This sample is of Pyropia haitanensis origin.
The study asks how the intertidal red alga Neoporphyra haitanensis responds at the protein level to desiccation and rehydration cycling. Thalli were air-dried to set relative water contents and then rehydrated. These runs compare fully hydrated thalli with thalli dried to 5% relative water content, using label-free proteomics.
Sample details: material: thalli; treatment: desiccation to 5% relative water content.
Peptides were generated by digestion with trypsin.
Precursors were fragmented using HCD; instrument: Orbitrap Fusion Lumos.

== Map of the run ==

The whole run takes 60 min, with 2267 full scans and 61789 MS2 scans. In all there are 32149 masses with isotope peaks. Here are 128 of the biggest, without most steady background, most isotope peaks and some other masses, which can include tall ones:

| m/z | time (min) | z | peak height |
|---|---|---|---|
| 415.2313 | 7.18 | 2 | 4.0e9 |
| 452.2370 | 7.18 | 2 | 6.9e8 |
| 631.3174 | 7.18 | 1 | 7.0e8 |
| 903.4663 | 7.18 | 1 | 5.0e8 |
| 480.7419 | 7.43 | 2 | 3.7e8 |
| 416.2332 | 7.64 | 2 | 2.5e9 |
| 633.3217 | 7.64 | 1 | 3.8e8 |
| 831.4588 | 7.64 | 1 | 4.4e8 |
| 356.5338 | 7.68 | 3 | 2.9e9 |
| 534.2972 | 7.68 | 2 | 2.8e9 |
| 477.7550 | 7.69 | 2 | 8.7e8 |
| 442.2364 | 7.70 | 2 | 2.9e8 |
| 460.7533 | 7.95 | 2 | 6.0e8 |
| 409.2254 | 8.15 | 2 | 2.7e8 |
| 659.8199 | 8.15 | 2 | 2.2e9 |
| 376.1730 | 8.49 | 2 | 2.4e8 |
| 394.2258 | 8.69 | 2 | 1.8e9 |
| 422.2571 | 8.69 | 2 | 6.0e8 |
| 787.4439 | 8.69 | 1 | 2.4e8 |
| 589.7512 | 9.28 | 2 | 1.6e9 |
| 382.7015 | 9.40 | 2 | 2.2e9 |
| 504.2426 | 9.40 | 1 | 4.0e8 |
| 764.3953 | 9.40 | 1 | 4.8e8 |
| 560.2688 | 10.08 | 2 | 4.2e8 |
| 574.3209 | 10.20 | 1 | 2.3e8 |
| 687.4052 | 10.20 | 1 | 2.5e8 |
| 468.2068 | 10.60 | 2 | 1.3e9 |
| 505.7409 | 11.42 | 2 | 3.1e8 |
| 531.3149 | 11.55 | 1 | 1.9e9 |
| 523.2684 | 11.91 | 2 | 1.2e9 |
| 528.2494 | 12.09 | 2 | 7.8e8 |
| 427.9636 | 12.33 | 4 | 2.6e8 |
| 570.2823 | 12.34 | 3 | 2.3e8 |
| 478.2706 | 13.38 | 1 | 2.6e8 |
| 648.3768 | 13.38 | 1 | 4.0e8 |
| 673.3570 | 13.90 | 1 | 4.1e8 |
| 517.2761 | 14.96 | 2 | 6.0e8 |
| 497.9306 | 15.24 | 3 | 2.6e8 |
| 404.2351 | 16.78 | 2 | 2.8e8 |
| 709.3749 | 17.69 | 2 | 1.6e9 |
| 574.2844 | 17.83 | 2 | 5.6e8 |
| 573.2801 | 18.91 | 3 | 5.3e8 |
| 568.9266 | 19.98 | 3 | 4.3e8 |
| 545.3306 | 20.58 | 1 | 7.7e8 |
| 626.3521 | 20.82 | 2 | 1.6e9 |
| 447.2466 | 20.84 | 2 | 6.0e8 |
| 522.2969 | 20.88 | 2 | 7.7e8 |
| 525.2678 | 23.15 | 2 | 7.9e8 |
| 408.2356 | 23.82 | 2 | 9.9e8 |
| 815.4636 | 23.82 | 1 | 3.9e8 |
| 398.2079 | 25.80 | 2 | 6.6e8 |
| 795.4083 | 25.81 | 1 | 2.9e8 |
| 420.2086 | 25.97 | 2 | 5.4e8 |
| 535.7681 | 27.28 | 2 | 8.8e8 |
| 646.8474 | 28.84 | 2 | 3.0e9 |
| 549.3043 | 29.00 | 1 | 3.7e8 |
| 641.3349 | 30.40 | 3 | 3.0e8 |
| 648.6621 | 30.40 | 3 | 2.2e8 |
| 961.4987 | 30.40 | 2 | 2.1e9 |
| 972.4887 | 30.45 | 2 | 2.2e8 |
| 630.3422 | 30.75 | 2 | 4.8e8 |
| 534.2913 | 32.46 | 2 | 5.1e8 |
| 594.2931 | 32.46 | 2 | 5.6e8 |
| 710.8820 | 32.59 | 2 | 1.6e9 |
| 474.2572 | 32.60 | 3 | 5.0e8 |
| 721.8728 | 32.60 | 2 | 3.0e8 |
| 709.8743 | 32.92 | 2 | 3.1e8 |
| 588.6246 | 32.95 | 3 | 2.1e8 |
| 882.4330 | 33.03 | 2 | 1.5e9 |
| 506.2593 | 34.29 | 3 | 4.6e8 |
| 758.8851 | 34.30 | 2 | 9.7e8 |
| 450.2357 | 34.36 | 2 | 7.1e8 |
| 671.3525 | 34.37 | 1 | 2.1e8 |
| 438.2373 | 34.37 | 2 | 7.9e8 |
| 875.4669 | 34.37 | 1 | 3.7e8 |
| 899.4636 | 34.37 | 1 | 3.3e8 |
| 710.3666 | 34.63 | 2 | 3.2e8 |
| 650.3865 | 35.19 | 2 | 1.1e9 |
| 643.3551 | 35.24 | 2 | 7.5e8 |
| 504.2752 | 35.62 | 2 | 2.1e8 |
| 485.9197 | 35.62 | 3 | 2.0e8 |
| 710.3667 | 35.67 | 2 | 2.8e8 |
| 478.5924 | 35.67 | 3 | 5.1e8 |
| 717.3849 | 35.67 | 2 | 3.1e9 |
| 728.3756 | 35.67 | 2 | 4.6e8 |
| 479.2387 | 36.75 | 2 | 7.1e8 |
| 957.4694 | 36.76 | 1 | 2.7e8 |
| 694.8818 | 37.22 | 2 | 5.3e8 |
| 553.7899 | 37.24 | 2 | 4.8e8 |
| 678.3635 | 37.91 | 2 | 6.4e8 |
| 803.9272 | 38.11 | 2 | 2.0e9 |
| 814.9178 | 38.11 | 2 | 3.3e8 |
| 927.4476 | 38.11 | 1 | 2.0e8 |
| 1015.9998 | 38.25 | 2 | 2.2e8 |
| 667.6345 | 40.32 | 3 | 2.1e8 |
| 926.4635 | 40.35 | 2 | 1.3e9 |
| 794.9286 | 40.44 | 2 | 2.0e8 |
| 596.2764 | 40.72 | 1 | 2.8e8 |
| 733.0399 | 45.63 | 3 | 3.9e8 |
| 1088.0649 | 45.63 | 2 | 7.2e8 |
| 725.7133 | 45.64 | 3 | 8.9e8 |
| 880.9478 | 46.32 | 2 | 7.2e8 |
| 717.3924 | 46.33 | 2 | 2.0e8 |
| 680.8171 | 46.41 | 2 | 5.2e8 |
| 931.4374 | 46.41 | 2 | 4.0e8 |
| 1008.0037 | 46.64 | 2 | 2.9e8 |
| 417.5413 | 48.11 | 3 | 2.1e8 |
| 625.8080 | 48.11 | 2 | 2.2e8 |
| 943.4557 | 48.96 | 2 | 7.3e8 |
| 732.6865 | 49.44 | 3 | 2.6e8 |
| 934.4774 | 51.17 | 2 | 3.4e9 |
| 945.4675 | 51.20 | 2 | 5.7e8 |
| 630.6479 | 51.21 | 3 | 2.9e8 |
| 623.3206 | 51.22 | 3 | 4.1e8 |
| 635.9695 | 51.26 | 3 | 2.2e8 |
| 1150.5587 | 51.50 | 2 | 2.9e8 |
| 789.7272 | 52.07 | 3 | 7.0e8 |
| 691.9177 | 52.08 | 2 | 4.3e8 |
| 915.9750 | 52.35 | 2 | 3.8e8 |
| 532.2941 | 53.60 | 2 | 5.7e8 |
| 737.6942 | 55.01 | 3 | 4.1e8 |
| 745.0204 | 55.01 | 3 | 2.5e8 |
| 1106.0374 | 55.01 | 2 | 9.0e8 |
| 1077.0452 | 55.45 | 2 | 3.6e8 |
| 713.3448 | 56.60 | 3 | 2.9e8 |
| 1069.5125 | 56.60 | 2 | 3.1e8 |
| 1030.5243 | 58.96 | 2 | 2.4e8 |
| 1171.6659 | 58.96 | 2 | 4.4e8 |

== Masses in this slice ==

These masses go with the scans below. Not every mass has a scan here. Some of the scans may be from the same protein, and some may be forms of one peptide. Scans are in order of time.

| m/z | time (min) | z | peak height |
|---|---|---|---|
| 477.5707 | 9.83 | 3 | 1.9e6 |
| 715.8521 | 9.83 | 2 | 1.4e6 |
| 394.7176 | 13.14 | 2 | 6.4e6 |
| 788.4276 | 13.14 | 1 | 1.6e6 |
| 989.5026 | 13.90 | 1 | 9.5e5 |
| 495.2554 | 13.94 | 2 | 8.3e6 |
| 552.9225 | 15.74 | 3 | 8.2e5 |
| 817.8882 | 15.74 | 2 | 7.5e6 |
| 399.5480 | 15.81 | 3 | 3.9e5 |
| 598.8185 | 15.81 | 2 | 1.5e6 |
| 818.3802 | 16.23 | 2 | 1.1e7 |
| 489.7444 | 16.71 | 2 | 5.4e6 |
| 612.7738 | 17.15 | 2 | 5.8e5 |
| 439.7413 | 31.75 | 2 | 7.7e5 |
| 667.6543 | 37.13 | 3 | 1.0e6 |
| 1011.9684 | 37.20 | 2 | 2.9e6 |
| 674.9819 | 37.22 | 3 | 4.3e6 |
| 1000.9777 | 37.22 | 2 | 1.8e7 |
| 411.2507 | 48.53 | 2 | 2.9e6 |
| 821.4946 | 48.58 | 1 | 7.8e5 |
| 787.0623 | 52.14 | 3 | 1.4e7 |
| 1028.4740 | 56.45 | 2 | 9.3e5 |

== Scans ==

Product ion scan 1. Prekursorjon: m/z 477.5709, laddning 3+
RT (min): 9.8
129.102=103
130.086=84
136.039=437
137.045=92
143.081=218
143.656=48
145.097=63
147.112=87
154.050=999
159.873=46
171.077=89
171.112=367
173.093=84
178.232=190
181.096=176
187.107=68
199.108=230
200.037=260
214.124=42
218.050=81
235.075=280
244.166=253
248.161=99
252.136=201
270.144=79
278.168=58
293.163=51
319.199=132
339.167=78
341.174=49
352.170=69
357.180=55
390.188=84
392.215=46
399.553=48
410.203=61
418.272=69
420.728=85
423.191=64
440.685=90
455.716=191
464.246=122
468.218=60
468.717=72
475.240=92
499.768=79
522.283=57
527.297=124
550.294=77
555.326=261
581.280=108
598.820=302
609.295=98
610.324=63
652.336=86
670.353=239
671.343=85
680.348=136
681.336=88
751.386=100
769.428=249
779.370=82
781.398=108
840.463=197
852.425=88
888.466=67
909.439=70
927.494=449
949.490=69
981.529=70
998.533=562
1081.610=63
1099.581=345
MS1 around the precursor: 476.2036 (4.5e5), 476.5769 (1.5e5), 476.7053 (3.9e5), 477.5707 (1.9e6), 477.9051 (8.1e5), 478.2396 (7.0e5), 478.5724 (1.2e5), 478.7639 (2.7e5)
Best hit: SM[+15.9949]PTASAVDHVATK (prob. 0.99)
Protein: Uncharacterized protein (I4F81_012622, A0ACC3CJL4, Pyropia yezoensis)
Interpreted peaks:
  129.102 y1-H2O
  130.086 y1-NH3
  147.112 y1
  171.077 b2-CH4SO
  235.075 b2
  248.161 y2
  252.136 internal-PTA-H2O
  270.144 internal-PTA
  278.168 y5++
  319.199 y3
  357.180 internal-PTAS
  418.272 y4
  420.728 y8++
  464.246 y9++
  499.768 y10++
  550.294 y11++
  555.326 y5
  598.820 y12++
  652.336 y6-H2O
  670.353 y6
  769.428 y7
  840.463 y8
  927.494 y9
  998.533 y10
  1099.581 y11

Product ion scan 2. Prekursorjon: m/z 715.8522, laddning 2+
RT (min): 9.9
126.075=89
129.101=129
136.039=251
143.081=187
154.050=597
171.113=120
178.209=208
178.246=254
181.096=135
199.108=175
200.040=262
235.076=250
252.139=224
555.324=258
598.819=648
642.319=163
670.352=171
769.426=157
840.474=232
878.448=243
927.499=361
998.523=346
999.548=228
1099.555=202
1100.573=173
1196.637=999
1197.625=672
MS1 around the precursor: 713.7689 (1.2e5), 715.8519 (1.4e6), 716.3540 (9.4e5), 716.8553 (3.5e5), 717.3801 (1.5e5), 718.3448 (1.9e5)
Same neutral mass as scan 1, at another charge and at about the same time. Shared peaks include scan 1's b2, y5, y6, y7, y8, y9, y10 and y12++.
Best hit: SM[+15.9949]PTASAVDHVATK (prob. 0.99)
Protein: Uncharacterized protein (I4F81_012622, A0ACC3CJL4, Pyropia yezoensis)
Interpreted peaks:
  129.101 y1-H2O
  171.113 internal-AV
  181.096 internal-PT-H2O
  199.108 internal-PT
  235.076 b2
  555.324 y5
  598.819 y12++
  670.352 y6
  769.426 y7
  840.474 y8
  927.499 y9
  998.523 y10
  1099.555 y11
  1196.637 y12

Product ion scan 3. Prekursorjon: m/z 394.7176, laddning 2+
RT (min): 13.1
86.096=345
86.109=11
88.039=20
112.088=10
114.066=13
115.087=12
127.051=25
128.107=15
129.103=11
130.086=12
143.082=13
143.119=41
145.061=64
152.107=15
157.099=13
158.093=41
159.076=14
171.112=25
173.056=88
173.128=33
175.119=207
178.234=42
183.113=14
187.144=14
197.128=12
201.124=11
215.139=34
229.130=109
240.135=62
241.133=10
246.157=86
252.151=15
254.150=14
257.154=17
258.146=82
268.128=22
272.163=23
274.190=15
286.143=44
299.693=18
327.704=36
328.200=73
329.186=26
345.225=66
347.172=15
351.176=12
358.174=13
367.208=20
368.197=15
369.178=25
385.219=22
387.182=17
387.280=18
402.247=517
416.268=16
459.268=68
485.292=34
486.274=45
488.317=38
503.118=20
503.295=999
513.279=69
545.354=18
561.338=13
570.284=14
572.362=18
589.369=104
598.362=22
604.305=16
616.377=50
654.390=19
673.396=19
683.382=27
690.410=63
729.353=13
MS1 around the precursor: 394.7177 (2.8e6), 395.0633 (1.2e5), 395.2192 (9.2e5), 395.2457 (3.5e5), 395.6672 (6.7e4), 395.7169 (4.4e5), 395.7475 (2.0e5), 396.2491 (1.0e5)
Best hit: DGLTGVAR (prob. 0.99)
Protein: Uncharacterized protein (I4F81_012622, A0ACC3CJL4, Pyropia yezoensis)
Interpreted peaks:
  86.096 L/I immonium
  88.039 a1
  112.088 R-NH3 immonium
  129.103 internal-GV-CO
  143.119 internal-GL-CO
  145.061 a2
  157.099 internal-GV
  158.093 y1-NH3
  159.076 internal-TG
  171.112 internal-GL
  173.056 b2
  175.119 y1
  187.144 internal-LT-CO
  197.128 internal-LT-H2O
  215.139 internal-LT
  229.130 y2-NH3
  246.157 y2
  252.151 y5++
  254.150 internal-GLT-H2O
  258.146 a3
  268.128 b3-H2O
  272.163 internal-GLT
  286.143 b3
  328.200 y3-NH3
  345.225 y3
  369.178 b4-H2O
  385.219 y4-NH3
  402.247 y4
  503.295 y5
  616.377 y6
  673.396 y7

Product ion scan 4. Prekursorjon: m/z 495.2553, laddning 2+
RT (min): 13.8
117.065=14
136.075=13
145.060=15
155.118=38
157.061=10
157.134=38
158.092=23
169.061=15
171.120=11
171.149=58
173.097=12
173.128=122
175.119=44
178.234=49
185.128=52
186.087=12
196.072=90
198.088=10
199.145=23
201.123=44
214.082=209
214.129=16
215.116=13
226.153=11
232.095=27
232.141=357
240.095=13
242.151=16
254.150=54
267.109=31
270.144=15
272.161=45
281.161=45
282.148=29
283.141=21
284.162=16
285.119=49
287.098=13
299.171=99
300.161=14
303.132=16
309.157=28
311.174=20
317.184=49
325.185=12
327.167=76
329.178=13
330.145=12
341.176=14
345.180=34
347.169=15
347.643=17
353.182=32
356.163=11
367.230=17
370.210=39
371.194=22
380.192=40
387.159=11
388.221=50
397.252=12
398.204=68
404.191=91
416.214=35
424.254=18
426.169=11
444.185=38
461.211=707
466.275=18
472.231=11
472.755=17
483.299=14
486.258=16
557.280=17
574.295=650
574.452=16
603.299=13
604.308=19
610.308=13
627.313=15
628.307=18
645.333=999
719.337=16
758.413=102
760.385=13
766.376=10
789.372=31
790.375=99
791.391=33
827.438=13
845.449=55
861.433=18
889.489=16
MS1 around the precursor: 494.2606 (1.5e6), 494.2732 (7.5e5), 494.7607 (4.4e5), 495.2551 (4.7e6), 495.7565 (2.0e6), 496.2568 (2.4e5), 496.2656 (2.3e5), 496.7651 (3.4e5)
Best hit: GSSIALGGDGR (prob. 0.99)
Protein: Uncharacterized protein (I4F81_012622, A0ACC3CJL4, Pyropia yezoensis)
Interpreted peaks:
  117.065 a2
  145.060 b2
  157.134 internal-IA-CO
  158.092 y1-NH3
  173.128 internal-SI-CO
  175.119 y1
  185.128 internal-IA
  201.123 internal-SI
  214.082 b3-H2O
  214.129 y2-H2O
  215.116 y2-NH3
  232.095 b3
  232.141 y2
  242.151 internal-ALG
  254.150 internal-SIA-H2O
  272.161 internal-SIA
  287.098 internal-GGDG
  299.171 internal-ALGG
  317.184 a4
  327.167 b4-H2O
  330.145 y3-NH3
  345.180 b4
  347.169 y3
  371.194 y8-NH3++
  387.159 y4-NH3
  388.221 a5
  398.204 b5-H2O
  404.191 y4
  416.214 b5
  444.185 y5-NH3
  461.211 y5
  574.295 y6
  628.307 y7-NH3
  645.333 y7
  758.413 y8
  827.438 y9-H2O
  845.449 y9

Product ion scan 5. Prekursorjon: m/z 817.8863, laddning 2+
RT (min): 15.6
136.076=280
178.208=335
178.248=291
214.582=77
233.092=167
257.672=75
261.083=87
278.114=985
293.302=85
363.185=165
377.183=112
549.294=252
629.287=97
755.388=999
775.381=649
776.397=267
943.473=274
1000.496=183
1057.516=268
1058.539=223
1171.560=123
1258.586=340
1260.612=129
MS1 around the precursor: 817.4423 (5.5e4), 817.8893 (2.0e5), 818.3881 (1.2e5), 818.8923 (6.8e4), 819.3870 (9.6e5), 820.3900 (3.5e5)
Best hit: YNVSNGGPAPESVTDK (prob. 0.99)
Protein: Uncharacterized protein (I4F81_012622, A0ACC3CJL4, Pyropia yezoensis)
Interpreted peaks:
  136.076 Y immonium
  261.083 b2-NH3
  278.114 b2
  363.185 y3
  377.183 b3
  549.294 y5
  775.381 y7
  943.473 y9
  1000.496 y10
  1057.516 y11
  1171.560 y12
  1258.586 y13

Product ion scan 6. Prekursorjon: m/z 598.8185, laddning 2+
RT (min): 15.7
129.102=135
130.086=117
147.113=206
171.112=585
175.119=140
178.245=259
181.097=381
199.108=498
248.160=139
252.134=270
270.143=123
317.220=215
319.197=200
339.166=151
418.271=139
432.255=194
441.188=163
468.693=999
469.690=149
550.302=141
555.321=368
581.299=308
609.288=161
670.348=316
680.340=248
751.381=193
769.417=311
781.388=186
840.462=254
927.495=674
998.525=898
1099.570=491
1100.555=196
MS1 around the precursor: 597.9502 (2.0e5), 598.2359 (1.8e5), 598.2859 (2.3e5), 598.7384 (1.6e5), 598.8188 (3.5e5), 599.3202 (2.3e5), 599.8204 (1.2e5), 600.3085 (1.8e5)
Against scan 2, this peptide measures about 234.07 Da lighter. The peaks in common include that scan's y5, y6, y7, y8, y9, y10 and y11.
Best hit: PTASAVDHVATK (prob. 0.99)
Protein: Uncharacterized protein (I4F81_012622, A0ACC3CJL4, Pyropia yezoensis)
Interpreted peaks:
  129.102 y1-H2O
  130.086 y1-NH3
  147.113 y1
  171.112 a2
  181.097 b2-H2O
  199.108 b2
  248.160 y2
  252.134 b3-H2O
  270.143 b3
  319.197 y3
  339.166 b4-H2O
  418.271 y4
  555.321 y5
  670.348 y6
  769.417 y7
  840.462 y8
  927.495 y9
  998.525 y10
  1099.570 y11

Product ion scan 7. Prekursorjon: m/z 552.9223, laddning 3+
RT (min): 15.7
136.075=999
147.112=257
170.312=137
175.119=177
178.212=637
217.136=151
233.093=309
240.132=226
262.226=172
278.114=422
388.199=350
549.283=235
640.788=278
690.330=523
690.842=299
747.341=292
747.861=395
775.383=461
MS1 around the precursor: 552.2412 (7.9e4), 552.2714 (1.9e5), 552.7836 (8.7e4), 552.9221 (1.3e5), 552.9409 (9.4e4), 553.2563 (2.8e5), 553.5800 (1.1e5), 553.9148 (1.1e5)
Best hit: none found

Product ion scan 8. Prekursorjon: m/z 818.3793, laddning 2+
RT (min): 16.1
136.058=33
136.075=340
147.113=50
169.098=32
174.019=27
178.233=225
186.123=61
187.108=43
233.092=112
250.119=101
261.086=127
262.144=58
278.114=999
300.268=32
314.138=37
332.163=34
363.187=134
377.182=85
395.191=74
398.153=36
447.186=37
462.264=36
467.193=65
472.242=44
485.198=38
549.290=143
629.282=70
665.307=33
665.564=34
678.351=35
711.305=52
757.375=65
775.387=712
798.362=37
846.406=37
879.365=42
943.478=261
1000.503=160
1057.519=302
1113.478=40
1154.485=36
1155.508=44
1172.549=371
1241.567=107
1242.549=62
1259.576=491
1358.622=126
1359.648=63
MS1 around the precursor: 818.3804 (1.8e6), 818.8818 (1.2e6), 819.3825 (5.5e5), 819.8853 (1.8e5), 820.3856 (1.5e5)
Against scan 5, the neutral mass is about 0.99 Da heavier. Shared peaks include scan 5's b2, b3, y3, y5, y7, y9, y10 and y11. Shifted by that mass: that scan's y12 to 1172.549, y13 to 1259.576.
Best hit: YNVSN[+0.9840]GGPAPESVTDK (prob. 0.99)
Protein: Uncharacterized protein (I4F81_012622, A0ACC3CJL4, Pyropia yezoensis)
Interpreted peaks:
  136.075 Y immonium
  147.113 y1
  169.098 internal-PA
  187.108 internal-VS
  250.119 a2
  261.086 b2-NH3
  262.144 y2
  278.114 b2
  314.138 internal-PES
  363.187 y3
  377.182 b3
  395.191 internal-PAPE
  447.186 b4-NH3
  462.264 y4
  472.242 y9++
  549.290 y5
  629.282 internal-PESVTD
  757.375 y7-H2O
  775.387 y7
  943.478 y9
  1000.503 y10
  1057.519 y11
  1155.508 y12-NH3
  1172.549 y12
  1241.567 y13-H2O
  1242.549 y13-NH3
  1259.576 y13

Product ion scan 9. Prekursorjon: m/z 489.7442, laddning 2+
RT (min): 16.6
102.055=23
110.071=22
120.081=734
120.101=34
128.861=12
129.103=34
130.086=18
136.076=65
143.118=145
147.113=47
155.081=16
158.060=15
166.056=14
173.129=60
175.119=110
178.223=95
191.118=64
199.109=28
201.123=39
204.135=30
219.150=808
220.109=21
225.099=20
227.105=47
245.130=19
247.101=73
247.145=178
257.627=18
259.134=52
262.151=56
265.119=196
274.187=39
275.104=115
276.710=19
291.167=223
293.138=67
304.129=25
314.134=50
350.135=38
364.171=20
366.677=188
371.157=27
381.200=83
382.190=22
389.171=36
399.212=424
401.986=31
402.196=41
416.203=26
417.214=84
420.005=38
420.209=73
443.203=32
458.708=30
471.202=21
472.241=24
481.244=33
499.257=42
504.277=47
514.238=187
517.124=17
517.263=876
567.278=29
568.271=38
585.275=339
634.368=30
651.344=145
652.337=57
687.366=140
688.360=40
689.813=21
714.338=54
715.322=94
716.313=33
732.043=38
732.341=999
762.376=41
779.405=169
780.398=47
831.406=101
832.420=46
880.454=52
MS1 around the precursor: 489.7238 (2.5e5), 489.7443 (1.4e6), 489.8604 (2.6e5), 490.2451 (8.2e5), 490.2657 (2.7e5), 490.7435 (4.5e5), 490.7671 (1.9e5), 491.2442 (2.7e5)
Best hit: FVFADHSR (prob. 0.99)
Protein: Uncharacterized protein (I4F81_012622, A0ACC3CJL4, Pyropia yezoensis)
Interpreted peaks:
  110.071 H immonium
  120.081 F immonium
  175.119 y1
  219.150 a2
  225.099 internal-HS
  247.145 b2
  257.627 y4++
  262.151 y2
  293.138 y5++
  366.677 y6++
  381.200 y3-H2O
  382.190 y3-NH3
  399.212 y3
  416.203 y7++
  471.202 internal-FADH
  514.238 y4
  585.275 y5
  714.338 y6-H2O
  715.322 y6-NH3
  732.341 y6
  831.406 y7

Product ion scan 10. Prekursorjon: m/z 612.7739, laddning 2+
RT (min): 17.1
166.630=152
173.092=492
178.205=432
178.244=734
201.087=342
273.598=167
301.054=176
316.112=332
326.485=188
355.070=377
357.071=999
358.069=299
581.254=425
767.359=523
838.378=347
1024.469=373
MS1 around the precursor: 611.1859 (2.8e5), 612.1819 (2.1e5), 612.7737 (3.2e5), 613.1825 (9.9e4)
Best hit: AEDAASVGFDDK (prob. 0.90)
Protein: Uncharacterized protein (I4F81_002743, A0ACC3BR70, Pyropia yezoensis)
Interpreted peaks:
  173.092 a2
  201.087 b2
  316.112 b3
  581.254 y5
  767.359 y7
  838.378 y8
  1024.469 y10

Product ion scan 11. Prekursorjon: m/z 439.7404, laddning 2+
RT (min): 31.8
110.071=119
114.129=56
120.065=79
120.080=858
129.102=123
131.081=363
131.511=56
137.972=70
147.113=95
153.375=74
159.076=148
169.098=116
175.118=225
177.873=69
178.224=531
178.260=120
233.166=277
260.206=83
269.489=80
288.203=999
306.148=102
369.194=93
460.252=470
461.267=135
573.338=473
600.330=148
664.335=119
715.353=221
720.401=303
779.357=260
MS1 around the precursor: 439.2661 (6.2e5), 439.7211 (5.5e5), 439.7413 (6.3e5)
Best hit: SAFLGDIR (prob. 0.98)
Protein: Uncharacterized protein (I4F81_000527, A0ACC3BJZ7, Pyropia yezoensis)
Interpreted peaks:
  120.080 F immonium
  131.081 a2
  159.076 b2
  175.118 y1
  288.203 y2
  306.148 b3
  460.252 y4
  573.338 y5
  720.401 y6

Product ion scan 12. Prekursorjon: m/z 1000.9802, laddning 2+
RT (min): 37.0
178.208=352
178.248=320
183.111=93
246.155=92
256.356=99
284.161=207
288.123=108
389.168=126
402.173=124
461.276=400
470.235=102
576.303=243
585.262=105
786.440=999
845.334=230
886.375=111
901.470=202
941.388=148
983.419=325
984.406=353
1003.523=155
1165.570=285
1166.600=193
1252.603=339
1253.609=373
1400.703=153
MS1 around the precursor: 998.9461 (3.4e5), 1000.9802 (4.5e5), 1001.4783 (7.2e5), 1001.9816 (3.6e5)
Best hit: VTTADNFSYTDPIDGSVAK (prob. 0.90)
Protein: Uncharacterized protein (I4F81_012622, A0ACC3CJL4, Pyropia yezoensis)
Interpreted peaks:
  183.111 b2-H2O
  284.161 b3-H2O
  288.123 internal-TAD
  389.168 internal-TTAD
  461.276 y5
  470.235 b5-H2O
  576.303 y6
  585.262 b6-NH3
  786.440 y8
  901.470 y9
  1165.570 y11
  1252.603 y12
  1253.609 y12 M+1

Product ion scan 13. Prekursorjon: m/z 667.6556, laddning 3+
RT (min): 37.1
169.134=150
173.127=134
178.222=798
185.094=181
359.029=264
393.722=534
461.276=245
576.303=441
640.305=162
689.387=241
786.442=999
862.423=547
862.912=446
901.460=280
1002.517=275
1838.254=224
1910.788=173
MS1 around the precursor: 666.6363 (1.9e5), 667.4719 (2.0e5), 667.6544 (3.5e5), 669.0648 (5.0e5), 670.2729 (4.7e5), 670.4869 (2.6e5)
The same neutral mass as scan 12, at another charge and at about the same time. The peaks in common include scan 12's y5, y6, y8 and y9.
Best hit: VTTADNFSYTDPIDGSVAK (prob. 0.90)
Protein: Uncharacterized protein (I4F81_012622, A0ACC3CJL4, Pyropia yezoensis)
Interpreted peaks:
  173.127 a2
  393.722 y8++
  461.276 y5
  576.303 y6
  689.387 y7
  786.442 y8
  901.460 y9
  1002.517 y10

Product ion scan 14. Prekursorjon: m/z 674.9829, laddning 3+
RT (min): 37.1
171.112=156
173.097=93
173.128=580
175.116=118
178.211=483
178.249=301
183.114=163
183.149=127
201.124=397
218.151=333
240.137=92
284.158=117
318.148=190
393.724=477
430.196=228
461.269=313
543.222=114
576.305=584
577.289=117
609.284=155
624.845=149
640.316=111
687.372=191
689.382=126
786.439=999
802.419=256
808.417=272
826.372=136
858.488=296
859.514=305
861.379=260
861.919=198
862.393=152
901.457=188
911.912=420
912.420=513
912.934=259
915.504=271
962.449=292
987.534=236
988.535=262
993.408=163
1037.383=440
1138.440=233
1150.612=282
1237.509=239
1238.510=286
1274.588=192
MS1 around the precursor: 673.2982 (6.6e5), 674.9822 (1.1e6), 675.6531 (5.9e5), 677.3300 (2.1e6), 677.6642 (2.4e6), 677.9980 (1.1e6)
Relative to scan 12, the neutral mass is about 21.98 Da heavier. Recurring here: scan 12's y5, y6 and y8. Moved by the same mass: that scan's y12 to 1274.588.
Best hit: VTTADNFSYTDPIDGSVAK with a sodium ion in place of a proton (+21.982 Da); the site is not settled (prob. 0.90)
Protein: Uncharacterized protein (I4F81_012622, A0ACC3CJL4, Pyropia yezoensis)
Interpreted peaks:
  171.112 internal-VA
  173.128 a2
  183.114 b2-H2O
  201.124 b2
  218.151 y2
  284.158 b3-H2O
  393.724 y8++
  461.269 y5
  576.305 y6
  689.382 y7
  786.439 y8
  861.379 y16++
  911.912 y17++
  912.420 y17++ M+1
  962.449 y18++
  1237.509 b11
  1238.510 b11 M+1
  1274.588 y12

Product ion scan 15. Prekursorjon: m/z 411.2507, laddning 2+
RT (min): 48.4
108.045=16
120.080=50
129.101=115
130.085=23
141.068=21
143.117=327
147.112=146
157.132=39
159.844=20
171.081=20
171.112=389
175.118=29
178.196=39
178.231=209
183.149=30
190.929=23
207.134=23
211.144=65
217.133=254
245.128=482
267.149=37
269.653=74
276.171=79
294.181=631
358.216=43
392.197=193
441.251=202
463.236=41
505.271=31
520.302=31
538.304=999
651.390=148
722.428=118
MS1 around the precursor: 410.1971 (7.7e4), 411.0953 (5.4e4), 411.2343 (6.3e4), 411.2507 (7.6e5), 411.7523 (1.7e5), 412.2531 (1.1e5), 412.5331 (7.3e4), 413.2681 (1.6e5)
Best hit: VAIPFFK (prob. 0.99)
Protein: Uncharacterized protein (I4F81_012622, A0ACC3CJL4, Pyropia yezoensis)
Interpreted peaks:
  120.080 F immonium
  129.101 y1-H2O
  130.085 y1-NH3
  143.117 a2
  147.112 y1
  171.112 b2
  183.149 internal-IP-CO
  211.144 internal-IP
  217.133 internal-PF-CO
  245.128 internal-PF
  269.653 y4++
  276.171 y2-H2O
  294.181 y2
  358.216 internal-IPF
  392.197 internal-PFF
  441.251 y3
  538.304 y4
  651.390 y5
  722.428 y6

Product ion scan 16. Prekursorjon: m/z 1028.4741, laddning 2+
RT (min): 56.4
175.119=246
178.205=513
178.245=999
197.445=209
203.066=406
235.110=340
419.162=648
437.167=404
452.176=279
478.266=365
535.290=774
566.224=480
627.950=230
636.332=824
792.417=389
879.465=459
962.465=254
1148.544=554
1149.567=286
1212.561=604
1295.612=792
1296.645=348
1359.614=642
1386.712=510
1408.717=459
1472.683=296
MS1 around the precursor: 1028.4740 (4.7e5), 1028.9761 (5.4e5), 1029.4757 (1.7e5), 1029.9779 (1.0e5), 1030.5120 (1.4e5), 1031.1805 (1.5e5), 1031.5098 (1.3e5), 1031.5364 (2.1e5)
Best hit: SDFSFLFDAM[+15.9949]SGVTGPYAK (prob. 0.99)
Protein: Uncharacterized protein (I4F81_012622, A0ACC3CJL4, Pyropia yezoensis)
Interpreted peaks:
  203.066 b2
  235.110 internal-FS
  419.162 b4-H2O
  437.167 b4
  478.266 y4
  535.290 y5
  566.224 b5-H2O
  636.332 y6
  792.417 y8
  879.465 y9
  1212.561 y12
  1359.614 y13
  1408.717 y14-CH4SO
  1472.683 y14

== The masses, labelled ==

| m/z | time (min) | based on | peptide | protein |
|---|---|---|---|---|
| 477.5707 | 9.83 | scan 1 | SM[+15.9949]PTASAVDHVATK | Uncharacterized protein (A0ACC3CJL4) |
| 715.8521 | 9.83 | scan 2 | SM[+15.9949]PTASAVDHVATK | Uncharacterized protein (A0ACC3CJL4) |
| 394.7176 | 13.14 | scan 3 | DGLTGVAR | Uncharacterized protein (A0ACC3CJL4) |
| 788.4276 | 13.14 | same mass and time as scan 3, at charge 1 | DGLTGVAR | Uncharacterized protein (A0ACC3CJL4) |
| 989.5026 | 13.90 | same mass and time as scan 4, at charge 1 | GSSIALGGDGR | Uncharacterized protein (A0ACC3CJL4) |
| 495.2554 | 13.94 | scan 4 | GSSIALGGDGR | Uncharacterized protein (A0ACC3CJL4) |
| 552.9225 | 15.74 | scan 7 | unlabelled | - |
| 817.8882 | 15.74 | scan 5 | YNVSNGGPAPESVTDK | Uncharacterized protein (A0ACC3CJL4) |
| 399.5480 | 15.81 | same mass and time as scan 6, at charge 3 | PTASAVDHVATK | Uncharacterized protein (A0ACC3CJL4) |
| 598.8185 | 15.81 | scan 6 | PTASAVDHVATK | Uncharacterized protein (A0ACC3CJL4) |
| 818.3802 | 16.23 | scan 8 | YNVSN[+0.9840]GGPAPESVTDK | Uncharacterized protein (A0ACC3CJL4) |
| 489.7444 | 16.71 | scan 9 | FVFADHSR | Uncharacterized protein (A0ACC3CJL4) |
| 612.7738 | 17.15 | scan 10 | AEDAASVGFDDK | Uncharacterized protein (A0ACC3BR70) |
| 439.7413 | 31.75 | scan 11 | SAFLGDIR | Uncharacterized protein (A0ACC3BJZ7) |
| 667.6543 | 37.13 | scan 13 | VTTADNFSYTDPIDGSVAK | Uncharacterized protein (A0ACC3CJL4) |
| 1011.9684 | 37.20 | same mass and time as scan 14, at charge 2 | VTTADNFSYTDPIDGSVAK, carrying a sodium ion in place of a proton (+21.982 Da) at an undetermined site | Uncharacterized protein (A0ACC3CJL4) |
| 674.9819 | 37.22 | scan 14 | VTTADNFSYTDPIDGSVAK, carrying a sodium ion in place of a proton (+21.982 Da) at an undetermined site | Uncharacterized protein (A0ACC3CJL4) |
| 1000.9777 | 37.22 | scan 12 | VTTADNFSYTDPIDGSVAK | Uncharacterized protein (A0ACC3CJL4) |
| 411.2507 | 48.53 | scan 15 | VAIPFFK | Uncharacterized protein (A0ACC3CJL4) |
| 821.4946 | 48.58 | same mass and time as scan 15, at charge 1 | VAIPFFK | Uncharacterized protein (A0ACC3CJL4) |
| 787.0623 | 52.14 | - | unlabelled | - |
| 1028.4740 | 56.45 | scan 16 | SDFSFLFDAM[+15.9949]SGVTGPYAK | Uncharacterized protein (A0ACC3CJL4) |

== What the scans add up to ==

- Scans 1, 2, 3, 4, 5, 6, 8, 9, 12, 13, 14, 15 and 16: 9 peptides of Uncharacterized protein (I4F81_012622, A0ACC3CJL4, Pyropia yezoensis). These scans cover residues 54-64, 131-146, 226-244, 332-360, 492-510 and 516-523 of its 586 residues.